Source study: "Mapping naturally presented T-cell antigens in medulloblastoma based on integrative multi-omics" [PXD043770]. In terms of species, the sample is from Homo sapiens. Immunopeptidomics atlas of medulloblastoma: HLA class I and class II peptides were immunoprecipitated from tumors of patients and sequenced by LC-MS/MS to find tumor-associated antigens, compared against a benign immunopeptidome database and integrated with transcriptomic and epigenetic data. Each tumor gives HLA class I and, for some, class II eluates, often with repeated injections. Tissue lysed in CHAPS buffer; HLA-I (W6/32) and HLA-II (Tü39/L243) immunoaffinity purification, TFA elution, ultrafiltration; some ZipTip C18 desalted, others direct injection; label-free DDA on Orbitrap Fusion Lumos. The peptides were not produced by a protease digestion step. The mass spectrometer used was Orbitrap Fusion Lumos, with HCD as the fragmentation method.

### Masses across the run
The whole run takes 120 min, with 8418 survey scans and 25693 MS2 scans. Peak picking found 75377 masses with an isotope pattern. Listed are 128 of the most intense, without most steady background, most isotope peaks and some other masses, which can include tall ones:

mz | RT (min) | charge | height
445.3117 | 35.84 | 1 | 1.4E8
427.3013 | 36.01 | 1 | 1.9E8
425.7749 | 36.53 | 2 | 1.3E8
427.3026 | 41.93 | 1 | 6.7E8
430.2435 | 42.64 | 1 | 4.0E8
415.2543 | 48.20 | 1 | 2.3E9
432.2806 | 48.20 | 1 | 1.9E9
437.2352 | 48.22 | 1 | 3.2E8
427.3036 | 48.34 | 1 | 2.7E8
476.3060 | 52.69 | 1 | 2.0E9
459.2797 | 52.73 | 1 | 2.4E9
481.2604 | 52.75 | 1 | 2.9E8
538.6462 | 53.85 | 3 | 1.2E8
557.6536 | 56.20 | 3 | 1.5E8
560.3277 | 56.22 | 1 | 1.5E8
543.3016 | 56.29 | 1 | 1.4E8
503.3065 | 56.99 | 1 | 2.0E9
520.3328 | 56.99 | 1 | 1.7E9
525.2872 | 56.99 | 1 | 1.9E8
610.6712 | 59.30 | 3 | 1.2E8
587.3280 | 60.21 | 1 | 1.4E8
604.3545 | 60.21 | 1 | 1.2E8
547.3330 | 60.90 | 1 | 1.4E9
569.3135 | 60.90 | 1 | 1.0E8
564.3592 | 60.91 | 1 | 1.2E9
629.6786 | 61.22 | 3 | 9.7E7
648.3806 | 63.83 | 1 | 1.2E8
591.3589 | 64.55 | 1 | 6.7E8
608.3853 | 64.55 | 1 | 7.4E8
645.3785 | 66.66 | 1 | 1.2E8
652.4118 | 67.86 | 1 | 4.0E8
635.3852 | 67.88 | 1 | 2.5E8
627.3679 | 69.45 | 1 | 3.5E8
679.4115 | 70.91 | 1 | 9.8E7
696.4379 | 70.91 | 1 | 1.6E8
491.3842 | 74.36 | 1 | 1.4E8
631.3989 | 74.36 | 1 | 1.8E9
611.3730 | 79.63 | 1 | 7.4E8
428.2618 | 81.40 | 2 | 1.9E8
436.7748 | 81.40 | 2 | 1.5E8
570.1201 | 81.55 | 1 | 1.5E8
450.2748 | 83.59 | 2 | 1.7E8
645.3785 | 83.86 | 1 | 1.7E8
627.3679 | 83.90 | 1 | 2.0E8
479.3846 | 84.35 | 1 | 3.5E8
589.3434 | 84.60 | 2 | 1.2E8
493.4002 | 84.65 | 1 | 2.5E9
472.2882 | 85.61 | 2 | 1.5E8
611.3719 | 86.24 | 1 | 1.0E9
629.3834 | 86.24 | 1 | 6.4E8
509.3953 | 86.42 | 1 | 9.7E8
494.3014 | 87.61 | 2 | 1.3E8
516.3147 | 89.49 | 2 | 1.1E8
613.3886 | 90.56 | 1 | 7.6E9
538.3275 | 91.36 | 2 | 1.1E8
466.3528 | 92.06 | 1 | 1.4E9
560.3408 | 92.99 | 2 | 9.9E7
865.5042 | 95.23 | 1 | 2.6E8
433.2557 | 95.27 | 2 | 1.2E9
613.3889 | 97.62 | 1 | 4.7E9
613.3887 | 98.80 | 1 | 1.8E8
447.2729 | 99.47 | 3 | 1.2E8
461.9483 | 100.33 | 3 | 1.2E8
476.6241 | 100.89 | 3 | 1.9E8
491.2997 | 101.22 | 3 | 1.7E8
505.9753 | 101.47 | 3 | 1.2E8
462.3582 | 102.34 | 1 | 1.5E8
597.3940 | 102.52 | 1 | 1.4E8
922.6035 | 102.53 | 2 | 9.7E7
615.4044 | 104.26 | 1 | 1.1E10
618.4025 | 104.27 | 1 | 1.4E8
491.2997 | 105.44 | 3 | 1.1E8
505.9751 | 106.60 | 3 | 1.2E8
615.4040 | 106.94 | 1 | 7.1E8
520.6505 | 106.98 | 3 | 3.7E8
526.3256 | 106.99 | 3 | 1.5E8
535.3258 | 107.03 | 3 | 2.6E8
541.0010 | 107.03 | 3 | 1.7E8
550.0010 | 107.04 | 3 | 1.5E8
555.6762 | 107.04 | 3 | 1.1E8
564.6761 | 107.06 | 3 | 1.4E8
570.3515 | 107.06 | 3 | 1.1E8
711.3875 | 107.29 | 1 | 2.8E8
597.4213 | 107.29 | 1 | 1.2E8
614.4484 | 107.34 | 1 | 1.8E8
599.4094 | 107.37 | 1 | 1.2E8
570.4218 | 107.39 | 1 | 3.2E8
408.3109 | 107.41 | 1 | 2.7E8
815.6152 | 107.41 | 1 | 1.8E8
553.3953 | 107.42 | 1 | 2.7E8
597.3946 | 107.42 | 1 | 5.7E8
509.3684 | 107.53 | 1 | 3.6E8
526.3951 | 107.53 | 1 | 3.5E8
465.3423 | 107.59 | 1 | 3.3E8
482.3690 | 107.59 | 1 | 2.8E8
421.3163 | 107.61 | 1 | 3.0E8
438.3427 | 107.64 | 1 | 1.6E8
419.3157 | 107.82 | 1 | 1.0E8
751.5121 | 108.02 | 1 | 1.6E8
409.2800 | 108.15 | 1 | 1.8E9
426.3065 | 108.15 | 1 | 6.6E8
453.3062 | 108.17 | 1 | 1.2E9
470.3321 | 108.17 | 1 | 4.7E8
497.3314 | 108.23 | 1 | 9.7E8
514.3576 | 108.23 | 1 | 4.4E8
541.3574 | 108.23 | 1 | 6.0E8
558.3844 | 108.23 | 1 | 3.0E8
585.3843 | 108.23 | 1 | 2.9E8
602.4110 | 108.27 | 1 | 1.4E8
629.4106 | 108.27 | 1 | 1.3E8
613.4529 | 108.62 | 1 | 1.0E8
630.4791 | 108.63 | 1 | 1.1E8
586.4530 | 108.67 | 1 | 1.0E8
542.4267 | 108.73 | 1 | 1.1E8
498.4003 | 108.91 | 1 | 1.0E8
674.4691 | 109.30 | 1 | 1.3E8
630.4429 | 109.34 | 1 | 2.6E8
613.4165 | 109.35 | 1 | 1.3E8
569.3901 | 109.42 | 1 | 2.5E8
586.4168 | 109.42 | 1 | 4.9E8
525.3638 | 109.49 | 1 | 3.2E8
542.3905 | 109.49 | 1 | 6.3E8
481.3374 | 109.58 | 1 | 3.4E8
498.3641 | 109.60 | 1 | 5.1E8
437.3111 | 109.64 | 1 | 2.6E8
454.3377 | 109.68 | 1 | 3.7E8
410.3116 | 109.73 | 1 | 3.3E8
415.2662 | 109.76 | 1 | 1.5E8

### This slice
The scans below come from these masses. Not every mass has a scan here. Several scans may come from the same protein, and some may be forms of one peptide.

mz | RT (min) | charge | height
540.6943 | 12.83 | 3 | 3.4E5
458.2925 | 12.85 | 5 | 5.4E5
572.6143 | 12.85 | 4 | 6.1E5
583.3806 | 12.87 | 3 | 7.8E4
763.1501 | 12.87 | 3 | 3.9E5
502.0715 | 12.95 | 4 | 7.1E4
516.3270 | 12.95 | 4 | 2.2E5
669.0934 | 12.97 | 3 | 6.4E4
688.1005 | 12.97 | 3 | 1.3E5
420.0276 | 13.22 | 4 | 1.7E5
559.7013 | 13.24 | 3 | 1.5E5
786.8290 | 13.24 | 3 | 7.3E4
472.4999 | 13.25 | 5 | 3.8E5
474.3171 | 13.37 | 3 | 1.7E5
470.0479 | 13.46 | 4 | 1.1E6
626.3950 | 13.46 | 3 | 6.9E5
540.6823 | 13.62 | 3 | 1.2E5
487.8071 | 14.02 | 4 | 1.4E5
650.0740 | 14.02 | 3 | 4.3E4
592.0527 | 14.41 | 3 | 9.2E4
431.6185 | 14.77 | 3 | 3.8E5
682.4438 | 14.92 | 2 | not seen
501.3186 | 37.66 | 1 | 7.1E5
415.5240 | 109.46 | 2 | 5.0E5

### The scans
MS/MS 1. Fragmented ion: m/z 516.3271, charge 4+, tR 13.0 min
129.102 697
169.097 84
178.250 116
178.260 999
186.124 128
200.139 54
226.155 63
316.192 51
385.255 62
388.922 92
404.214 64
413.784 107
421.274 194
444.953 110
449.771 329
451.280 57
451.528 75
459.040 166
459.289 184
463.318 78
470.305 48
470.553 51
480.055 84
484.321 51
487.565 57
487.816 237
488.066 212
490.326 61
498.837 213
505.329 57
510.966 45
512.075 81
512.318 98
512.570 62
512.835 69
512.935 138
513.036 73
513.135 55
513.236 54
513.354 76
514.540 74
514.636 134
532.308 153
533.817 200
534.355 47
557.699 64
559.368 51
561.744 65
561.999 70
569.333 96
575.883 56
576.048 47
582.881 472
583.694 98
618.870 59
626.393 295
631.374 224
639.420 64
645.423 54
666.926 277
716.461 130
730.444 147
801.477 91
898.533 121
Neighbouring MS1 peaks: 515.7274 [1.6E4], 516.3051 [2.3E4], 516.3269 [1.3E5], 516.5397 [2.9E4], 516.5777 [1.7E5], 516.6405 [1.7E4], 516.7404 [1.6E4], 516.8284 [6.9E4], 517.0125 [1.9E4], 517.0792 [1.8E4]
ID: GKKAKGKKVAPAPAVVKKQE (0.99)
Identified fragments:
129.102 697 unknown
169.097 84 b2-NH3
178.250 116 unknown
178.260 999 unknown
186.124 128 b2
200.139 54 internal KA
226.155 63 unknown
316.192 51 y5^2+
385.255 62 b4
388.922 92 b12^3+
404.214 64 y3
413.784 107 b8^2+
421.274 194 b13^3+
444.953 110 b14^3+
449.771 329 y8^2+
451.280 57 unknown
451.528 75 unknown
459.040 166 unknown
459.289 184 unknown
463.318 78 b9^2+
470.305 48 unknown
470.553 51 unknown
480.055 84 unknown
484.321 51 internal VKKQ
487.565 57 unknown
487.816 237 unknown
488.066 212 unknown
490.326 61 b10-NH3^2+
498.837 213 b10^2+
505.329 57 unknown
510.966 45 unknown
512.075 81 unknown
512.318 98 unknown
512.570 62 unknown
512.835 69 unknown
512.935 138 unknown
513.036 73 unknown
513.135 55 unknown
513.236 54 unknown
513.354 76 b5
514.540 74 unknown
514.636 134 unknown
532.308 153 y4
533.817 200 y10^2+
534.355 47 unknown
557.699 64 unknown
559.368 51 unknown
561.744 65 unknown
561.999 70 unknown
569.333 96 y11^2+
575.883 56 unknown
576.048 47 unknown
582.881 472 b12^2+
583.694 98 y17^3+
618.870 59 y12^2+
626.393 295 y18^3+
631.374 224 y5
639.420 64 unknown
645.423 54 unknown
666.926 277 b14^2+
716.461 130 b15^2+
730.444 147 y6
801.477 91 y7
898.533 121 y8

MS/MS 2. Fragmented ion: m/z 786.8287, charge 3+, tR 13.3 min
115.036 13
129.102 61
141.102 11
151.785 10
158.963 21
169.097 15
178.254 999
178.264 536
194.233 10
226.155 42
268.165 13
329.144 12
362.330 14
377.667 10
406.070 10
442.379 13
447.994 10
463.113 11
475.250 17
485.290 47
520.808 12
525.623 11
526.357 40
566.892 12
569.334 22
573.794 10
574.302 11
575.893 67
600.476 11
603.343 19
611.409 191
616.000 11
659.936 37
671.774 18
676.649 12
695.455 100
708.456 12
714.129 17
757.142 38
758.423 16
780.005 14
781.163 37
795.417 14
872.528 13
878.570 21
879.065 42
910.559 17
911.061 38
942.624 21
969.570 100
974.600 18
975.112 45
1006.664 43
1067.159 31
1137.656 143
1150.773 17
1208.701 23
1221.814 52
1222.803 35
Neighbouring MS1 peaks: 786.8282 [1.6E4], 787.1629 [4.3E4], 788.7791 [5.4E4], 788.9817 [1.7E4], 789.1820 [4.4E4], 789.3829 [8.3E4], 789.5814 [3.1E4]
ID: PKGKKAKGKKVAPAPAVVKKQEA (0.99)
Identified fragments:
115.036 13 unknown
129.102 61 unknown
141.102 11 unknown
151.785 10 unknown
158.963 21 unknown
169.097 15 unknown
178.254 999 unknown
178.264 536 unknown
194.233 10 unknown
226.155 42 b2
268.165 13 internal VAP
329.144 12 y3-H2O
362.330 14 unknown
377.667 10 unknown
406.070 10 unknown
442.379 13 unknown
447.994 10 unknown
463.113 11 unknown
475.250 17 y4
485.290 47 y9^2+
520.808 12 y10^2+
525.623 11 unknown
526.357 40 b10^2+
566.892 12 b11-H2O^2+
569.334 22 y11^2+
573.794 10 unknown
574.302 11 unknown
575.893 67 b11^2+
600.476 11 unknown
603.343 19 y5
611.409 191 b12^2+
616.000 11 unknown
659.936 37 b13^2+
671.774 18 unknown
676.649 12 unknown
695.455 100 b14^2+
708.456 12 unknown
714.129 17 unknown
757.142 38 unknown
758.423 16 unknown
780.005 14 unknown
781.163 37 unknown
795.417 14 unknown
872.528 13 y8
878.570 21 b18^2+
879.065 42 b18^2+ isotope
910.559 17 y18^2+
911.061 38 unknown
942.624 21 b19^2+
969.570 100 y9
974.600 18 y19^2+
975.112 45 unknown
1006.664 43 b20^2+
1067.159 31 y21^2+
1137.656 143 y11
1150.773 17 b11
1208.701 23 y12
1221.814 52 b12
1222.803 35 unknown

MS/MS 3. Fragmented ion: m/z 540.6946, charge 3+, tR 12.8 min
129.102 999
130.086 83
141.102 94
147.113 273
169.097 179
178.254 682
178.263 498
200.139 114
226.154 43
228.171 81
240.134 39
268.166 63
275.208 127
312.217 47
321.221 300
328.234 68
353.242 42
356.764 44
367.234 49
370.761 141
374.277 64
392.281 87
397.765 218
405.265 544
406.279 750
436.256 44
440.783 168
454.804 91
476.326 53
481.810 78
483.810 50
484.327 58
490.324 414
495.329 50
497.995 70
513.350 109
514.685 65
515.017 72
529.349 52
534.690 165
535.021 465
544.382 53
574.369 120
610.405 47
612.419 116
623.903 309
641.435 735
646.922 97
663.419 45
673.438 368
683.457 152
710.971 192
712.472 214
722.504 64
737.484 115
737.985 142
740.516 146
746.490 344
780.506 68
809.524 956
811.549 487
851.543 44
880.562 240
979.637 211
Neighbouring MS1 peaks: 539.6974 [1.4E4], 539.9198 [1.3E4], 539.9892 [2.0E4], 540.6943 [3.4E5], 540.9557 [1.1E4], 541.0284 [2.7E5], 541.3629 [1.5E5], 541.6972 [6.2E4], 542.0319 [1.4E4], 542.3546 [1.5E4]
ID: KAKGKKVAPAPAVVKK (0.99)
Identified fragments:
129.102 999 y1-H2O
130.086 83 y1-NH3
141.102 94 internal AP-CO
147.113 273 y1
169.097 179 internal AP
178.254 682 unknown
178.263 498 unknown
200.139 114 b2
226.154 43 unknown
228.171 81 internal KV
240.134 39 internal APA
268.166 63 internal VAP
275.208 127 y2
312.217 47 b6-H2O^2+
321.221 300 unknown
328.234 68 b3
353.242 42 unknown
356.764 44 unknown
367.234 49 internal PAVV
370.761 141 b7^2+
374.277 64 y3
392.281 87 unknown
397.765 218 b8-NH3^2+
405.265 544 y8^2+
406.279 750 b8^2+
436.256 44 internal PAPAV
440.783 168 y9^2+
454.804 91 b9^2+
476.326 53 unknown
481.810 78 b10-NH3^2+
483.810 50 unknown
484.327 58 unknown
490.324 414 b10^2+
495.329 50 internal PAVVK
497.995 70 y15^3+
513.350 109 b5
514.685 65 unknown
515.017 72 unknown
529.349 52 unknown
534.690 165 p-H2O^3+
535.021 465 p-NH3^3+
544.382 53 y5
574.369 120 b12^2+
610.405 47 unknown
612.419 116 unknown
623.903 309 b13^2+
641.435 735 unknown
646.922 97 y13^2+
663.419 45 unknown
673.438 368 b14^2+
683.457 152 unknown
710.971 192 y14^2+
712.472 214 y7
722.504 64 b7-H2O
737.484 115 b15^2+
737.985 142 b15^2+ isotope
740.516 146 b7
746.490 344 y15^2+
780.506 68 unknown
809.524 956 y8
811.549 487 b8
851.543 44 unknown
880.562 240 y9
979.637 211 b10

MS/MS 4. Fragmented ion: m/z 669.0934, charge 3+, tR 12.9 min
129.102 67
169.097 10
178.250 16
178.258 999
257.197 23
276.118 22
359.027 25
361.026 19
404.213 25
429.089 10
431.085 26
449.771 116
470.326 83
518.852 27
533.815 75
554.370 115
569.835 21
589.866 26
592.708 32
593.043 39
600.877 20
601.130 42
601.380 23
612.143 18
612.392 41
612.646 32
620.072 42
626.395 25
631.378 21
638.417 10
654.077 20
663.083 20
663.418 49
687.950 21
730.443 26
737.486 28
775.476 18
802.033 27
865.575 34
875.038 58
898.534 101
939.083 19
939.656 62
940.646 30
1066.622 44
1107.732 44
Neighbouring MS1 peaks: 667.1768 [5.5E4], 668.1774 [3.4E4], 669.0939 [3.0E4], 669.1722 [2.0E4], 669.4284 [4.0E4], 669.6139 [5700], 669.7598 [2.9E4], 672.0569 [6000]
Compared with scan 1, the neutral mass is about 57.02 Da lighter. Recurring here: that scan's y3, y5, y6, y8, y8^2+, y10^2+ and y18^3+. Shifted by that mass, divided by the ion's charge: that scan's b10^2+ to 470.33 (b9^2+ here), b12^2+ to 554.37 (b11^2+ here), b14^2+ to 638.42 (b13^2+ here), b15^2+ to 687.95 (b14^2+ here).
ID: KKAKGKKVAPAPAVVKKQE (0.99)
Identified fragments:
129.102 67 b2^2+
169.097 10 internal AP
178.250 16 unknown
178.258 999 unknown
257.197 23 b2
276.118 22 y2
359.027 25 unknown
361.026 19 unknown
404.213 25 y3
429.089 10 unknown
431.085 26 unknown
449.771 116 y8^2+
470.326 83 b9^2+
518.852 27 b10^2+
533.815 75 y10^2+
554.370 115 b11^2+
569.835 21 unknown
589.866 26 unknown
592.708 32 unknown
593.043 39 unknown
600.877 20 unknown
601.130 42 unknown
601.380 23 unknown
612.143 18 unknown
612.392 41 unknown
612.646 32 unknown
620.072 42 unknown
626.395 25 y18^3+
631.378 21 y5
638.417 10 b13^2+
654.077 20 unknown
663.083 20 p-H2O^3+
663.418 49 p-NH3^3+
687.950 21 b14^2+
730.443 26 y6
737.486 28 b15^2+
775.476 18 y15^2+
802.033 27 unknown
865.575 34 b17^2+
875.038 58 y17^2+
898.534 101 y8
939.083 19 y18^2+
939.656 62 unknown
940.646 30 unknown
1066.622 44 y10
1107.732 44 b11

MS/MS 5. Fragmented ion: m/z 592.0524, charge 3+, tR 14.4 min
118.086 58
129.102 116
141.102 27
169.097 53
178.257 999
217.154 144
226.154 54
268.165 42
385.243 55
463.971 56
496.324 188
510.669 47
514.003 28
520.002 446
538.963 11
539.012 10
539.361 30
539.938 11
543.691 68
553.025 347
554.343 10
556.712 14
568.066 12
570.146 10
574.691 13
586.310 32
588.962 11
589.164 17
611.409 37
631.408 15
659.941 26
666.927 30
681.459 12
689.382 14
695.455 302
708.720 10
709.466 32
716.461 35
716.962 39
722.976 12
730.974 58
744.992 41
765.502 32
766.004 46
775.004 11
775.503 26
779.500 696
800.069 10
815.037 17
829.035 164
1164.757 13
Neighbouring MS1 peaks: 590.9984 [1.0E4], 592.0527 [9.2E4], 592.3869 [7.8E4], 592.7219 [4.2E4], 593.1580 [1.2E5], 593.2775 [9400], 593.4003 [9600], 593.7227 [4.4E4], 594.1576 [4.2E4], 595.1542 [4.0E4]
Relative to scan 2, this peptide measures about 584.33 Da lighter. Recurring here: scan 2's b2, b12^2+, b13^2+ and b14^2+. Moved by the same mass, divided by the ion's charge: scan 2's y9 to 385.24 (y4 here), y21^2+ to 775.00 (y16^2+ here).
ID: PKGKKAKGKKVAPAPAVV (0.90)
Identified fragments:
118.086 58 y1
129.102 116 unknown
141.102 27 unknown
169.097 53 unknown
178.257 999 unknown
217.154 144 y2
226.154 54 b2
268.165 42 internal VAP
385.243 55 y4
463.971 56 unknown
496.324 188 unknown
510.669 47 unknown
514.003 28 unknown
520.002 446 unknown
538.963 11 unknown
539.012 10 unknown
539.361 30 b5
539.938 11 unknown
543.691 68 unknown
553.025 347 unknown
554.343 10 unknown
556.712 14 unknown
568.066 12 unknown
570.146 10 unknown
574.691 13 unknown
586.310 32 unknown
588.962 11 unknown
589.164 17 unknown
611.409 37 b12^2+
631.408 15 unknown
659.941 26 b13^2+
666.927 30 unknown
681.459 12 unknown
689.382 14 unknown
695.455 302 b14^2+
708.720 10 unknown
709.466 32 unknown
716.461 35 unknown
716.962 39 unknown
722.976 12 unknown
730.974 58 unknown
744.992 41 unknown
765.502 32 unknown
766.004 46 unknown
775.004 11 y16^2+
775.503 26 unknown
779.500 696 b16^2+
800.069 10 unknown
815.037 17 unknown
829.035 164 b17^2+
1164.757 13 y12

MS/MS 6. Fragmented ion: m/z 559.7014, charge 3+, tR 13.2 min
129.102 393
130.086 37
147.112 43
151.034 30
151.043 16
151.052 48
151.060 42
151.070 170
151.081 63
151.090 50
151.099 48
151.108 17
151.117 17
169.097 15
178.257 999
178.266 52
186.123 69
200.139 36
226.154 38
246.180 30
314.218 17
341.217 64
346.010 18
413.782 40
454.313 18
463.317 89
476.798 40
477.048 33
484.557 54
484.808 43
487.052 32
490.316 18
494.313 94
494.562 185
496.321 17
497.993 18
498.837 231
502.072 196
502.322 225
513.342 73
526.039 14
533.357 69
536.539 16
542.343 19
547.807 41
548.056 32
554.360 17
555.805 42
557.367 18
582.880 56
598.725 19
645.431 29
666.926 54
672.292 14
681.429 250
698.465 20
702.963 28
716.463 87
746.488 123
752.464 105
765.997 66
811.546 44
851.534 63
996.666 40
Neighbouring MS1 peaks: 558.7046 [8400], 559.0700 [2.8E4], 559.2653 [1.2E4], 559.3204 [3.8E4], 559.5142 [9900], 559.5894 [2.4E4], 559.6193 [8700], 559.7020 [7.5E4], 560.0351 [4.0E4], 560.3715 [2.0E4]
Compared with scan 1, the neutral mass is about 385.20 Da lighter. Recurring here: that scan's b2, b8^2+, b9^2+, b10^2+, b12^2+, b14^2+ and b15^2+. Moved by the same mass, divided by the ion's charge: that scan's y4 to 147.11 (y1 here), y5 to 246.18 (y2 here), y10^2+ to 341.22 (y7^2+ here), y18^3+ to 497.99 (y15^3+ here).
ID: GKKAKGKKVAPAPAVVK (0.99)
Identified fragments:
129.102 393 y1-H2O
130.086 37 y1-NH3
147.112 43 y1
151.034 30 unknown
151.043 16 unknown
151.052 48 unknown
151.060 42 unknown
151.070 170 unknown
151.081 63 unknown
151.090 50 unknown
151.099 48 unknown
151.108 17 unknown
151.117 17 unknown
169.097 15 b2-NH3
178.257 999 unknown
178.266 52 unknown
186.123 69 b2
200.139 36 unknown
226.154 38 unknown
246.180 30 y2
314.218 17 b3
341.217 64 y7^2+
346.010 18 unknown
413.782 40 b8^2+
454.313 18 b9-H2O^2+
463.317 89 b9^2+
476.798 40 unknown
477.048 33 unknown
484.557 54 unknown
484.808 43 unknown
487.052 32 unknown
490.316 18 y10^2+
494.313 94 unknown
494.562 185 unknown
496.321 17 b5-NH3
497.993 18 y15^3+
498.837 231 b10^2+
502.072 196 unknown
502.322 225 unknown
513.342 73 unknown
526.039 14 unknown
533.357 69 unknown
536.539 16 unknown
542.343 19 unknown
547.807 41 unknown
548.056 32 unknown
554.360 17 y11^2+
555.805 42 unknown
557.367 18 unknown
582.880 56 b12^2+
598.725 19 unknown
645.431 29 unknown
666.926 54 b14^2+
672.292 14 unknown
681.429 250 y7
698.465 20 b7
702.963 28 unknown
716.463 87 b15^2+
746.488 123 y15^2+
752.464 105 y8
765.997 66 b16^2+
811.546 44 unknown
851.534 63 y9
996.666 40 b10

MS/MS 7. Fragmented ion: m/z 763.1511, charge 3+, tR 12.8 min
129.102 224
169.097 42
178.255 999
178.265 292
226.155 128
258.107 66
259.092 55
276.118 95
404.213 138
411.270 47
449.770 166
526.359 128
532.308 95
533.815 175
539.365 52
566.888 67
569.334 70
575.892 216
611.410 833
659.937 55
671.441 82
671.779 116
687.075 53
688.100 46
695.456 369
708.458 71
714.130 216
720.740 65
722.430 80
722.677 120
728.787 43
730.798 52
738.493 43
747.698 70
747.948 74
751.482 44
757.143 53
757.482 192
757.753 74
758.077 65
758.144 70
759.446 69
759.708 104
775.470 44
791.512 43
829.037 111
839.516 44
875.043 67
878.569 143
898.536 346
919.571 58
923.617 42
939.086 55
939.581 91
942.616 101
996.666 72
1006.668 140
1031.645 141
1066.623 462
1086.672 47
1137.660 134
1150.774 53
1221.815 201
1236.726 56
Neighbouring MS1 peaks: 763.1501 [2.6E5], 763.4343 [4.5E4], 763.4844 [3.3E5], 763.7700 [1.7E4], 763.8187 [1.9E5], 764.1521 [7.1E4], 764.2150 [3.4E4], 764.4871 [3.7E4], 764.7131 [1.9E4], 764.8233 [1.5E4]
Compared with scan 2, the neutral mass is about 71.03 Da lighter. The peaks in common include scan 2's b11^2+, b12, b12^2+, b13^2+, b14^2+, b18^2+, b19^2+ and b20^2+. Moved by the same mass, divided by the ion's charge: scan 2's y4 to 404.21 (y3 here), y5 to 532.31 (y4 here), y9 to 898.54 (y8 here), y9^2+ to 449.77 (y8^2+ here), y11 to 1066.62 (y10 here).
ID: PKGKKAKGKKVAPAPAVVKKQE (0.99)
Identified fragments:
129.102 224 unknown
169.097 42 internal AP
178.255 999 unknown
178.265 292 unknown
226.155 128 b2
258.107 66 y2-H2O
259.092 55 y2-NH3
276.118 95 y2
404.213 138 y3
411.270 47 b4
449.770 166 y8^2+
526.359 128 b10^2+
532.308 95 y4
533.815 175 y10^2+
539.365 52 b5
566.888 67 b11-H2O^2+
569.334 70 y11^2+
575.892 216 b11^2+
611.410 833 b12^2+
659.937 55 b13^2+
671.441 82 unknown
671.779 116 unknown
687.075 53 unknown
688.100 46 y20^3+
695.456 369 b14^2+
708.458 71 unknown
714.130 216 unknown
720.740 65 unknown
722.430 80 unknown
722.677 120 unknown
728.787 43 unknown
730.798 52 y21^3+
738.493 43 b7
747.698 70 unknown
747.948 74 unknown
751.482 44 unknown
757.143 53 p-H2O^3+
757.482 192 unknown
757.753 74 unknown
758.077 65 unknown
758.144 70 unknown
759.446 69 unknown
759.708 104 unknown
775.470 44 y15^2+
791.512 43 unknown
829.037 111 b17^2+
839.516 44 y16^2+
875.043 67 y17^2+
878.569 143 b18^2+
898.536 346 y8
919.571 58 unknown
923.617 42 b9
939.086 55 y18^2+
939.581 91 y18^2+ isotope
942.616 101 b19^2+
996.666 72 unknown
1006.668 140 b20^2+
1031.645 141 y20^2+
1066.623 462 y10
1086.672 47 unknown
1137.660 134 y11
1150.774 53 b11
1221.815 201 b12
1236.726 56 y12

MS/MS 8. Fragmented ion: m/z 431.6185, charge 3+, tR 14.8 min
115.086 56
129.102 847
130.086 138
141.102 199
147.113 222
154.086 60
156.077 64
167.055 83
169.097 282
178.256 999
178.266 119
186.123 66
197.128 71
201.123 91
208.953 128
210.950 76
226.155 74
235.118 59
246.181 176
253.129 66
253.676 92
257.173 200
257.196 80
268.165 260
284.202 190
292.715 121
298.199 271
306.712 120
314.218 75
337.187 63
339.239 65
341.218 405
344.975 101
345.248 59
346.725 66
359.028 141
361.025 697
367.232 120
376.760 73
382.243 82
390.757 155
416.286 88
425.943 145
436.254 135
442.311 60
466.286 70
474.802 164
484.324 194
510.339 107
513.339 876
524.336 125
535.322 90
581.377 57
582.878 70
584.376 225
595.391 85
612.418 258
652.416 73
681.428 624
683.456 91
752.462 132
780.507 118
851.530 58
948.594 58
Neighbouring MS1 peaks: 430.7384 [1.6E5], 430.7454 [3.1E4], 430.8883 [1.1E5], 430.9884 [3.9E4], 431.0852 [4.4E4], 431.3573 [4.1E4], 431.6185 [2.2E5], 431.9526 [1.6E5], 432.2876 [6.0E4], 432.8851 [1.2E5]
Relative to scan 3, this peptide measures about 327.23 Da lighter. The peaks in common include scan 3's y1. Moved by the same mass, divided by the ion's charge: scan 3's b5 to 186.12 (b2 here), y15^2+ to 582.88 (y12^2+ here).
ID: KGKKVAPAPAVVK (0.99)
Identified fragments:
115.086 56 unknown
129.102 847 y1-H2O
130.086 138 y1-NH3
141.102 199 unknown
147.113 222 y1
154.086 60 unknown
156.077 64 unknown
167.055 83 unknown
169.097 282 b2-NH3
178.256 999 unknown
178.266 119 unknown
186.123 66 b2
197.128 71 unknown
201.123 91 unknown
208.953 128 unknown
210.950 76 unknown
226.155 74 unknown
235.118 59 unknown
246.181 176 y2
253.129 66 unknown
253.676 92 unknown
257.173 200 y5^2+
257.196 80 internal KK
268.165 260 internal VAP
284.202 190 unknown
292.715 121 unknown
298.199 271 b6-NH3^2+
306.712 120 b6^2+
314.218 75 b3
337.187 63 internal APAP
339.239 65 unknown
341.218 405 y7^2+
344.975 101 unknown
345.248 59 y3
346.725 66 b7-NH3^2+
359.028 141 unknown
361.025 697 unknown
367.232 120 internal PAVV
376.760 73 unknown
382.243 82 b8-NH3^2+
390.757 155 b8^2+
416.286 88 y4
425.943 145 p-NH3^3+
436.254 135 internal PAPAV
442.311 60 b4
466.286 70 b10-NH3^2+
474.802 164 b10^2+
484.324 194 unknown
510.339 107 unknown
513.339 876 y5
524.336 125 b11^2+
535.322 90 internal PAPAVV
581.377 57 unknown
582.878 70 y12^2+
584.376 225 y6
595.391 85 b6-NH3
612.418 258 b6
652.416 73 unknown
681.428 624 y7
683.456 91 unknown
752.462 132 y8
780.507 118 b8
851.530 58 y9
948.594 58 b10

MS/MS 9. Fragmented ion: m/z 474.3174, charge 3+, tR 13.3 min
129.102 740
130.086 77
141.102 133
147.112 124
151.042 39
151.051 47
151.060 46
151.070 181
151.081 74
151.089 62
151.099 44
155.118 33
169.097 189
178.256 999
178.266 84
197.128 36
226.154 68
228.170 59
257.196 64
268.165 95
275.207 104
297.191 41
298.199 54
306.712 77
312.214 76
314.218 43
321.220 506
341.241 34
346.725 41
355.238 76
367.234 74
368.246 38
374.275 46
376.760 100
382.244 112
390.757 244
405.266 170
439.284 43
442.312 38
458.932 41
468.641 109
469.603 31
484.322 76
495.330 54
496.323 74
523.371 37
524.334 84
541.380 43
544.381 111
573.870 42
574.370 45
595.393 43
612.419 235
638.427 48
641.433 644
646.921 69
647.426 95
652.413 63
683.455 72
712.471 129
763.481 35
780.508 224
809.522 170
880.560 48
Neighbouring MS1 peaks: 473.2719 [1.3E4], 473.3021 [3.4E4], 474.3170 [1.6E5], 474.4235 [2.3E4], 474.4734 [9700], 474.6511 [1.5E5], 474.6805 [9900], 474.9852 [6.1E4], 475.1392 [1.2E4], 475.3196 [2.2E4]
Relative to scan 8, this peptide measures about 128.10 Da heavier. Shared peaks include that scan's b3, b4, b6, b6^2+, b8, b8^2+, b11^2+ and y1. Shifted by that mass, divided by the ion's charge: that scan's y2 to 374.28 (y3 here), y4 to 544.38 (y5 here), y5 to 641.43 (y6 here), y5^2+ to 321.22 (y6^2+ here), y6 to 712.47 (y7 here).
ID: KGKKVAPAPAVVKK (0.99)
Identified fragments:
129.102 740 y1-H2O
130.086 77 y1-NH3
141.102 133 unknown
147.112 124 y1
151.042 39 unknown
151.051 47 unknown
151.060 46 unknown
151.070 181 unknown
151.081 74 unknown
151.089 62 unknown
151.099 44 unknown
155.118 33 unknown
169.097 189 b2-NH3
178.256 999 unknown
178.266 84 unknown
197.128 36 unknown
226.154 68 unknown
228.170 59 internal KV
257.196 64 y2-H2O
268.165 95 internal VAP
275.207 104 y2
297.191 41 b3-NH3
298.199 54 b6-NH3^2+
306.712 77 b6^2+
312.214 76 unknown
314.218 43 b3
321.220 506 y6^2+
341.241 34 unknown
346.725 41 b7-NH3^2+
355.238 76 b7^2+
367.234 74 internal PAVV
368.246 38 unknown
374.275 46 y3
376.760 100 unknown
382.244 112 b8-NH3^2+
390.757 244 b8^2+
405.266 170 y8^2+
439.284 43 b9^2+
442.312 38 b4
458.932 41 unknown
468.641 109 p-NH3^3+
469.603 31 unknown
484.322 76 unknown
495.330 54 internal PAVVK
496.323 74 unknown
523.371 37 b5-H2O
524.334 84 b11^2+
541.380 43 b5
544.381 111 y5
573.870 42 b12^2+
574.370 45 b12^2+ isotope
595.393 43 b6-NH3
612.419 235 b6
638.427 48 unknown
641.433 644 y6
646.921 69 y13^2+
647.426 95 y13^2+ isotope
652.413 63 unknown
683.455 72 unknown
712.471 129 y7
763.481 35 b8-NH3
780.508 224 b8
809.522 170 y8
880.560 48 y9

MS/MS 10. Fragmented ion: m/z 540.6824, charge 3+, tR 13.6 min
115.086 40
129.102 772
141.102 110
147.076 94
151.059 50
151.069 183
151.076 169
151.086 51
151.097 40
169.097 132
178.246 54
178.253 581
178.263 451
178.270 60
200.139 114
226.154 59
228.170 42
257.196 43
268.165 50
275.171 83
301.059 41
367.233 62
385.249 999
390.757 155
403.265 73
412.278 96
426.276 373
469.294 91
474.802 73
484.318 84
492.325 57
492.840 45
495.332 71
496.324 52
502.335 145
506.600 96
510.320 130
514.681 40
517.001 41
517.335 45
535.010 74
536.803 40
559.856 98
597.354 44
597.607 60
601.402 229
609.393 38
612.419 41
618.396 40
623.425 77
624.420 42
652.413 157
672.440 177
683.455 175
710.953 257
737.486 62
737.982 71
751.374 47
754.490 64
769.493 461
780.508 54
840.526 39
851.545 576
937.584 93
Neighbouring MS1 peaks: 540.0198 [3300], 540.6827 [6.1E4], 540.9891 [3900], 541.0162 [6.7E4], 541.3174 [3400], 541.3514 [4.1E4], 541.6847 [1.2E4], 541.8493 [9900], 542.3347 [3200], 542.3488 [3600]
ID: AKGKKVAPAPAVVKKQ (0.98)
Identified fragments:
115.086 40 unknown
129.102 772 unknown
141.102 110 internal AP-CO
147.076 94 y1
151.059 50 unknown
151.069 183 unknown
151.076 169 unknown
151.086 51 unknown
151.097 40 unknown
169.097 132 internal AP
178.246 54 unknown
178.253 581 unknown
178.263 451 unknown
178.270 60 unknown
200.139 114 b2
226.154 59 unknown
228.170 42 internal KV
257.196 43 internal KK
268.165 50 internal VAP
275.171 83 y2
301.059 41 unknown
367.233 62 internal PAVV
385.249 999 unknown
390.757 155 b8^2+
403.265 73 y3
412.278 96 unknown
426.276 373 b9^2+
469.294 91 y9^2+
474.802 73 b10^2+
484.318 84 unknown
492.325 57 unknown
492.840 45 unknown
495.332 71 internal PAVVK
496.324 52 b5-NH3
502.335 145 y4
506.600 96 unknown
510.320 130 b11^2+
514.681 40 unknown
517.001 41 y15^3+
517.335 45 y15^3+ isotope
535.010 74 p-NH3^3+
536.803 40 unknown
559.856 98 b12^2+
597.354 44 unknown
597.607 60 unknown
601.402 229 y5
609.393 38 b13^2+
612.419 41 b6
618.396 40 y12^2+
623.425 77 internal PAVVKK
624.420 42 unknown
652.413 157 unknown
672.440 177 y6
683.455 175 b7
710.953 257 y14^2+
737.486 62 b15^2+
737.982 71 b15^2+ isotope
751.374 47 unknown
754.490 64 unknown
769.493 461 y7
780.508 54 b8
840.526 39 y8
851.545 576 b9
937.584 93 y9

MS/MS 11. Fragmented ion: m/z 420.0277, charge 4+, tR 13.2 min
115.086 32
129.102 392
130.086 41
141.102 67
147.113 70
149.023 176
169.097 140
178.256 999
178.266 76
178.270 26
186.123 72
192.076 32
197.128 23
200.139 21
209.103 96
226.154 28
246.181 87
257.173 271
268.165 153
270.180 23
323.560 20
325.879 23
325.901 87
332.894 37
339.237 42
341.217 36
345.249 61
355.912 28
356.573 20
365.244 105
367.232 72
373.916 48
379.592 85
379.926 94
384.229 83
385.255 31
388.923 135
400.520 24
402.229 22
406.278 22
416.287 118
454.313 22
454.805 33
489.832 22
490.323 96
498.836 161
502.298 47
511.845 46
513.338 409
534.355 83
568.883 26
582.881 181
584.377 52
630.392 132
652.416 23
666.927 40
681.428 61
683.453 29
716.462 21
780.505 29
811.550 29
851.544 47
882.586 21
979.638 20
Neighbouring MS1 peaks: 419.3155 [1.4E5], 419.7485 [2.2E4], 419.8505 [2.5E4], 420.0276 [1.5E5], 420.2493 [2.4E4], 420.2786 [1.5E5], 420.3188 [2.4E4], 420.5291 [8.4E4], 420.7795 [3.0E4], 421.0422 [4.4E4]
The same neutral mass as scan 6, at another charge and at about the same time. Shared peaks include scan 6's b10^2+, b12^2+, b14^2+, b15^2+, y1, y2, y7 and y7^2+.
ID: GKKAKGKKVAPAPAVVK (0.99)
Identified fragments:
115.086 32 unknown
129.102 392 y1-H2O
130.086 41 y1-NH3
141.102 67 unknown
147.113 70 y1
149.023 176 unknown
169.097 140 b2-NH3
178.256 999 unknown
178.266 76 unknown
178.270 26 unknown
186.123 72 b2
192.076 32 unknown
197.128 23 unknown
200.139 21 internal KA
209.103 96 unknown
226.154 28 unknown
246.181 87 y2
257.173 271 y5^2+
268.165 153 internal VAP
270.180 23 internal AVV
323.560 20 unknown
325.879 23 unknown
325.901 87 unknown
332.894 37 b10^3+
339.237 42 unknown
341.217 36 y7^2+
345.249 61 y3
355.912 28 unknown
356.573 20 unknown
365.244 105 b11^3+
367.232 72 internal PAVV
373.916 48 unknown
379.592 85 unknown
379.926 94 unknown
384.229 83 unknown
385.255 31 b4
388.923 135 b12^3+
400.520 24 unknown
402.229 22 unknown
406.278 22 unknown
416.287 118 y4
454.313 22 b9-H2O^2+
454.805 33 b9-NH3^2+
489.832 22 b10-H2O^2+
490.323 96 unknown
498.836 161 b10^2+
502.298 47 unknown
511.845 46 unknown
513.338 409 y5
534.355 83 unknown
568.883 26 unknown
582.881 181 b12^2+
584.377 52 y6
630.392 132 unknown
652.416 23 unknown
666.927 40 b14^2+
681.428 61 y7
683.453 29 unknown
716.462 21 b15^2+
780.505 29 unknown
811.550 29 unknown
851.544 47 unknown
882.586 21 unknown
979.638 20 unknown

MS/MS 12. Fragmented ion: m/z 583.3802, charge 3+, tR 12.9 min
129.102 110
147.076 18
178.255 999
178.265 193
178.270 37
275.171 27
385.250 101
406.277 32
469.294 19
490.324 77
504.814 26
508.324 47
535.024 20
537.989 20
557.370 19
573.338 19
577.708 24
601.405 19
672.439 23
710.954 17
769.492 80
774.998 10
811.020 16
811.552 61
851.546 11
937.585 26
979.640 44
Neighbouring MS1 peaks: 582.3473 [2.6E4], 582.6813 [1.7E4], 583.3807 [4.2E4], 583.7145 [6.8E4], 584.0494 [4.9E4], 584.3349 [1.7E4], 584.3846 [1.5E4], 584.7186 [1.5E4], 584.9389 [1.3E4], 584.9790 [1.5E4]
Against scan 3, the neutral mass is about 128.06 Da heavier. Recurring here: scan 3's b8, b8^2+, b10 and b10^2+. Moved by the same mass, divided by the ion's charge: scan 3's y1 to 275.17 (y2 here), y5 to 672.44 (y6 here), y8 to 937.59 (y9 here), y8^2+ to 469.29 (y9^2+ here), y9^2+ to 504.81 (y10^2+ here).
ID: KAKGKKVAPAPAVVKKQ (0.99)
Identified fragments:
129.102 110 unknown
147.076 18 y1
178.255 999 unknown
178.265 193 unknown
178.270 37 unknown
275.171 27 y2
385.250 101 unknown
406.277 32 b8^2+
469.294 19 y9^2+
490.324 77 b10^2+
504.814 26 y10^2+
508.324 47 unknown
535.024 20 unknown
537.989 20 unknown
557.370 19 unknown
573.338 19 unknown
577.708 24 p-NH3^3+
601.405 19 y5
672.439 23 y6
710.954 17 y14^2+
769.492 80 y7
774.998 10 y15^2+
811.020 16 unknown
811.552 61 b8
851.546 11 unknown
937.585 26 y9
979.640 44 b10

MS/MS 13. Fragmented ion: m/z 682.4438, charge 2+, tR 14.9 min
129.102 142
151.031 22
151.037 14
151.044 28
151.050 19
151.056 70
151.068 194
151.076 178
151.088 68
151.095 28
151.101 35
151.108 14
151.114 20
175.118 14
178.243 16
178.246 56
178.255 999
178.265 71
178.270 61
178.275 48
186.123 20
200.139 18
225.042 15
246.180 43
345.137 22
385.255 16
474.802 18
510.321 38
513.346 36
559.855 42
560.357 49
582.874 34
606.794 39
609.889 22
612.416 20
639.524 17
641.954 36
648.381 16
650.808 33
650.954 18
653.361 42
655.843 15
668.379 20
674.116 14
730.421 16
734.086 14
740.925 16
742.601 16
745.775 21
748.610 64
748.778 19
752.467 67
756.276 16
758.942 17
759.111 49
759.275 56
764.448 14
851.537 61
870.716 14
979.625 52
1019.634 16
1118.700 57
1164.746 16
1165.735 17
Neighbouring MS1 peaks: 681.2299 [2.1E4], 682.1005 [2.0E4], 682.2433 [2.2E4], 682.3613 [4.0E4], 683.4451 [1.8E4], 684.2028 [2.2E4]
Compared with scan 8, this peptide measures about 71.04 Da heavier. Recurring here: scan 8's y2, y8 and y12^2+. Shifted by that mass, divided by the ion's charge: scan 8's b3 to 385.26 (b4 here), b4 to 513.35 (b5 here), b8 to 851.54 (b9 here), b10 to 1019.63 (b11 here), b10^2+ to 510.32 (b11^2+ here).
ID: AKGKKVAPAPAVVK (0.99)
Identified fragments:
129.102 142 y1-H2O
151.031 22 unknown
151.037 14 unknown
151.044 28 unknown
151.050 19 unknown
151.056 70 unknown
151.068 194 unknown
151.076 178 unknown
151.088 68 unknown
151.095 28 unknown
151.101 35 unknown
151.108 14 unknown
151.114 20 unknown
175.118 14 unknown
178.243 16 unknown
178.246 56 unknown
178.255 999 unknown
178.265 71 unknown
178.270 61 unknown
178.275 48 unknown
186.123 20 unknown
200.139 18 b2
225.042 15 unknown
246.180 43 y2
345.137 22 unknown
385.255 16 b4
474.802 18 b10^2+
510.321 38 b11^2+
513.346 36 b5
559.855 42 b12^2+
560.357 49 b12^2+ isotope
582.874 34 y12^2+
606.794 39 unknown
609.889 22 unknown
612.416 20 b6
639.524 17 unknown
641.954 36 unknown
648.381 16 unknown
650.808 33 unknown
650.954 18 unknown
653.361 42 unknown
655.843 15 unknown
668.379 20 unknown
674.116 14 unknown
730.421 16 unknown
734.086 14 unknown
740.925 16 unknown
742.601 16 unknown
745.775 21 unknown
748.610 64 unknown
748.778 19 unknown
752.467 67 y8
756.276 16 unknown
758.942 17 unknown
759.111 49 unknown
759.275 56 unknown
764.448 14 unknown
851.537 61 b9
870.716 14 unknown
979.625 52 y10
1019.634 16 b11
1118.700 57 b12
1164.746 16 y12
1165.735 17 unknown

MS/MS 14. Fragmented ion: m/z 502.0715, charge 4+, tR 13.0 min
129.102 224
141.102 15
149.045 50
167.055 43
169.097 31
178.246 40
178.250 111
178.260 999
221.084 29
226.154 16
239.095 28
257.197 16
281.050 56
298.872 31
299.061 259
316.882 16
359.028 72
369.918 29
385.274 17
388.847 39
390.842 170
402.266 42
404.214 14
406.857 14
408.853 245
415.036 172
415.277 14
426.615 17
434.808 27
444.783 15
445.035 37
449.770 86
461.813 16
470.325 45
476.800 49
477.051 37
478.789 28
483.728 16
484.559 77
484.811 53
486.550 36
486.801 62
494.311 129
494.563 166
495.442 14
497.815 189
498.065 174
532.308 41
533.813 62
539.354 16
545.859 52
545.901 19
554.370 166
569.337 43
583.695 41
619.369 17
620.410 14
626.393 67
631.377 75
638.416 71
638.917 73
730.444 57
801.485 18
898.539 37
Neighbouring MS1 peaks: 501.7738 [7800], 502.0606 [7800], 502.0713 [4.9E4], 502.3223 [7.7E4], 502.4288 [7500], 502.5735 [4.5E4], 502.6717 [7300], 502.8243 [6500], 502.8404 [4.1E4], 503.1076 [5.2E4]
The same neutral mass as scan 4, at another charge and at about the same time. Recurring here: that scan's b13^2+, y3, y5, y6, y8, y8^2+, y10^2+ and y18^3+.
ID: KKAKGKKVAPAPAVVKKQE (0.99)
Identified fragments:
129.102 224 b2^2+
141.102 15 unknown
149.045 50 unknown
167.055 43 unknown
169.097 31 unknown
178.246 40 unknown
178.250 111 unknown
178.260 999 unknown
221.084 29 unknown
226.154 16 unknown
239.095 28 unknown
257.197 16 b2
281.050 56 unknown
298.872 31 unknown
299.061 259 unknown
316.882 16 unknown
359.028 72 unknown
369.918 29 b11^3+
385.274 17 b7^2+
388.847 39 unknown
390.842 170 unknown
402.266 42 b12^3+
404.214 14 y3
406.857 14 unknown
408.853 245 unknown
415.036 172 unknown
415.277 14 unknown
426.615 17 unknown
434.808 27 b8^2+
444.783 15 unknown
445.035 37 unknown
449.770 86 y8^2+
461.813 16 b9-NH3^2+
470.325 45 b9^2+
476.800 49 unknown
477.051 37 unknown
478.789 28 unknown
483.728 16 unknown
484.559 77 unknown
484.811 53 unknown
486.550 36 unknown
486.801 62 unknown
494.311 129 unknown
494.563 166 unknown
495.442 14 unknown
497.815 189 p-NH3^4+
498.065 174 p-NH3^4+ isotope
532.308 41 y4
533.813 62 y10^2+
539.354 16 unknown
545.859 52 b11-NH3^2+
545.901 19 unknown
554.370 166 b11^2+
569.337 43 y11^2+
583.695 41 y17^3+
619.369 17 unknown
620.410 14 unknown
626.393 67 y18^3+
631.377 75 y5
638.416 71 b13^2+
638.917 73 b13^2+ isotope
730.444 57 y6
801.485 18 y7
898.539 37 y8

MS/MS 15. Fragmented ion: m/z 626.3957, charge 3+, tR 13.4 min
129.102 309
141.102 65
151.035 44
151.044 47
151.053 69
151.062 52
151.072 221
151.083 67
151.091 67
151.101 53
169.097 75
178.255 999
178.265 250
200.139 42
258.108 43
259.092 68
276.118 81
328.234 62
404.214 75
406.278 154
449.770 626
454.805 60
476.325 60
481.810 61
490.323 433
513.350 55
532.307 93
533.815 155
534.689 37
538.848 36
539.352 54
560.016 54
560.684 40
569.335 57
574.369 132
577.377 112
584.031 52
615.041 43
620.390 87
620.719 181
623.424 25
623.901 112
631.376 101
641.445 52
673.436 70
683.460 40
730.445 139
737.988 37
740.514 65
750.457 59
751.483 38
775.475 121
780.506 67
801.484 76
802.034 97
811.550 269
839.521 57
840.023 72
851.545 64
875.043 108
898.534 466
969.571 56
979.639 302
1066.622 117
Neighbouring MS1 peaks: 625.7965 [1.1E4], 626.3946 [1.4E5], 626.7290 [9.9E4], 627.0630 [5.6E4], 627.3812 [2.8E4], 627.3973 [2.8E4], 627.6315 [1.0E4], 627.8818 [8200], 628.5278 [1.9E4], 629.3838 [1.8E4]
Against scan 14, this peptide measures about 128.09 Da lighter. Recurring here: scan 14's y4, y5, y6, y7, y8, y8^2+, y10^2+ and y11^2+. Moved by the same mass, divided by the ion's charge: that scan's b9^2+ to 406.28 (b8^2+ here), b11^2+ to 490.32 (b10^2+ here), b13^2+ to 574.37 (b12^2+ here).
ID: KAKGKKVAPAPAVVKKQE (0.99)
Identified fragments:
129.102 309 unknown
141.102 65 internal AP-CO
151.035 44 unknown
151.044 47 unknown
151.053 69 unknown
151.062 52 unknown
151.072 221 unknown
151.083 67 unknown
151.091 67 unknown
151.101 53 unknown
169.097 75 internal AP
178.255 999 unknown
178.265 250 unknown
200.139 42 b2
258.108 43 y2-H2O
259.092 68 y2-NH3
276.118 81 y2
328.234 62 b3
404.214 75 y3
406.278 154 b8^2+
449.770 626 y8^2+
454.805 60 b9^2+
476.325 60 unknown
481.810 61 b10-NH3^2+
490.323 433 b10^2+
513.350 55 b5
532.307 93 y4
533.815 155 y10^2+
534.689 37 unknown
538.848 36 b11^2+
539.352 54 unknown
560.016 54 y16^3+
560.684 40 unknown
569.335 57 y11^2+
574.369 132 b12^2+
577.377 112 unknown
584.031 52 unknown
615.041 43 unknown
620.390 87 p-H2O^3+
620.719 181 p-NH3^3+
623.424 25 internal PAVVKK
623.901 112 b13^2+
631.376 101 y5
641.445 52 b6
673.436 70 b14^2+
683.460 40 unknown
730.445 139 y6
737.988 37 unknown
740.514 65 b7
750.457 59 unknown
751.483 38 unknown
775.475 121 y15^2+
780.506 67 unknown
801.484 76 y7
802.034 97 unknown
811.550 269 b8
839.521 57 y16^2+
840.023 72 y16^2+ isotope
851.545 64 unknown
875.043 108 y17^2+
898.534 466 y8
969.571 56 y9
979.639 302 b10
1066.622 117 y10

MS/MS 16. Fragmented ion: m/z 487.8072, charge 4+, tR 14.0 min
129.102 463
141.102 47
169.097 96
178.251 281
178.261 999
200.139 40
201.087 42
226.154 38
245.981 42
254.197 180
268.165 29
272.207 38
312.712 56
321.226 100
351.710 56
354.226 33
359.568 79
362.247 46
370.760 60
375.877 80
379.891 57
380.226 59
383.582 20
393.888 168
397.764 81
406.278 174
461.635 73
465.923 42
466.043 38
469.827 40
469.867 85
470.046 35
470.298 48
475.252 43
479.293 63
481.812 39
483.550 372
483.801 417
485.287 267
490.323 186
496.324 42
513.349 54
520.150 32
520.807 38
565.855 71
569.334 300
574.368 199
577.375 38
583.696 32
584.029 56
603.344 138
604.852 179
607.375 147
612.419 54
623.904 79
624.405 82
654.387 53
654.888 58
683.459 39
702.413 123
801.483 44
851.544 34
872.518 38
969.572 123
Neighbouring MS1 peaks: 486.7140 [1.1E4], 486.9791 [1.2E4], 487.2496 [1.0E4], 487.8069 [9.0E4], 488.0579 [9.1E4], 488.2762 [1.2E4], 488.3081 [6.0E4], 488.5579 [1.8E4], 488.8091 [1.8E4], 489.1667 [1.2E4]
Against scan 15, the neutral mass is about 71.03 Da heavier. Shared peaks include that scan's b2, b5, b8^2+, b10^2+, b12^2+ and b13^2+. Moved by the same mass: scan 15's y3 to 475.25 (y4 here), y4 to 603.34 (y5 here), y5 to 702.41 (y6 here), y6 to 801.48 (y7 here), y7 to 872.52 (y8 here).
ID: KAKGKKVAPAPAVVKKQEA (0.99)
Identified fragments:
129.102 463 unknown
141.102 47 internal AP-CO
169.097 96 internal AP
178.251 281 unknown
178.261 999 unknown
200.139 40 b2
201.087 42 y2-H2O
226.154 38 unknown
245.981 42 unknown
254.197 180 unknown
268.165 29 internal VAP
272.207 38 unknown
312.712 56 b6-NH3^2+
321.226 100 b6^2+
351.710 56 y6^2+
354.226 33 unknown
359.568 79 b11^3+
362.247 46 b7-NH3^2+
370.760 60 b7^2+
375.877 80 unknown
379.891 57 y11^3+
380.226 59 y11^3+ isotope
383.582 20 unknown
393.888 168 unknown
397.764 81 b8-NH3^2+
406.278 174 b8^2+
461.635 73 unknown
465.923 42 unknown
466.043 38 unknown
469.827 40 unknown
469.867 85 unknown
470.046 35 unknown
470.298 48 unknown
475.252 43 y4
479.293 63 y14^3+
481.812 39 b10-NH3^2+
483.550 372 p-NH3^4+
483.801 417 p-NH3^4+ isotope
485.287 267 y9^2+
490.323 186 b10^2+
496.324 42 b5-NH3
513.349 54 b5
520.150 32 unknown
520.807 38 y10^2+
565.855 71 b12-NH3^2+
569.334 300 y11^2+
574.368 199 b12^2+
577.375 38 b17^3+
583.696 32 y17^3+
584.029 56 y17^3+ isotope
603.344 138 y5
604.852 179 y12^2+
607.375 147 y18^3+
612.419 54 unknown
623.904 79 b13^2+
624.405 82 b13^2+ isotope
654.387 53 y13^2+
654.888 58 y13^2+ isotope
683.459 39 unknown
702.413 123 y6
801.483 44 y7
851.544 34 unknown
872.518 38 y8
969.572 123 y9

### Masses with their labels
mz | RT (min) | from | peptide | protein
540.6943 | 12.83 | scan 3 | KAKGKKVAPAPAVVKK | RPL7A
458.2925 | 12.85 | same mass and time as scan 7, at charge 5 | PKGKKAKGKKVAPAPAVVKKQE | RPL7A
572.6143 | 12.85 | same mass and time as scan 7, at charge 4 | PKGKKAKGKKVAPAPAVVKKQE | RPL7A
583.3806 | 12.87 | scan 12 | KAKGKKVAPAPAVVKKQ | RPL7A
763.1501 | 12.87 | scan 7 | PKGKKAKGKKVAPAPAVVKKQE | RPL7A
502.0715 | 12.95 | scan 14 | KKAKGKKVAPAPAVVKKQE | RPL7A
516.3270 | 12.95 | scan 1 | GKKAKGKKVAPAPAVVKKQE | RPL7A
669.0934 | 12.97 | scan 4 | KKAKGKKVAPAPAVVKKQE | RPL7A
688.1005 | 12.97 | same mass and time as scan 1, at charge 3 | GKKAKGKKVAPAPAVVKKQE | RPL7A
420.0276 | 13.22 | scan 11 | GKKAKGKKVAPAPAVVK | RPL7A
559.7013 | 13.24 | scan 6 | GKKAKGKKVAPAPAVVK | RPL7A
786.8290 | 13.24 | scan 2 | PKGKKAKGKKVAPAPAVVKKQEA | RPL7A
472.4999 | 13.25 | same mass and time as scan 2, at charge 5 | PKGKKAKGKKVAPAPAVVKKQEA | RPL7A
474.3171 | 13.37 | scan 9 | KGKKVAPAPAVVKK | RPL7A
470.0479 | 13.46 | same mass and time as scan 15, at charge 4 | KAKGKKVAPAPAVVKKQE | RPL7A
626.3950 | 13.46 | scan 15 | KAKGKKVAPAPAVVKKQE | RPL7A
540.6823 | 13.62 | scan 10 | AKGKKVAPAPAVVKKQ | RPL7A
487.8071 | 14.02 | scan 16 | KAKGKKVAPAPAVVKKQEA | RPL7A
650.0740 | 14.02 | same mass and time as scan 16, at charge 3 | KAKGKKVAPAPAVVKKQEA | RPL7A
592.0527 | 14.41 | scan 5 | PKGKKAKGKKVAPAPAVV | RPL7A
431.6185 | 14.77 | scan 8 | KGKKVAPAPAVVK | RPL7A
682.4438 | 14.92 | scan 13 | AKGKKVAPAPAVVK | RPL7A
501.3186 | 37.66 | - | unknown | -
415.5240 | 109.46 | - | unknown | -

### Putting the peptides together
- Scans 1, 2, 3, 4, 5, 6, 7, 8, 9, 10, 11, 12, 13, 14, 15 and 16: 14 peptides of Large ribosomal subunit protein eL8 (RPL7A, P62424). These scans cover residues 2-24 of its 266 residues.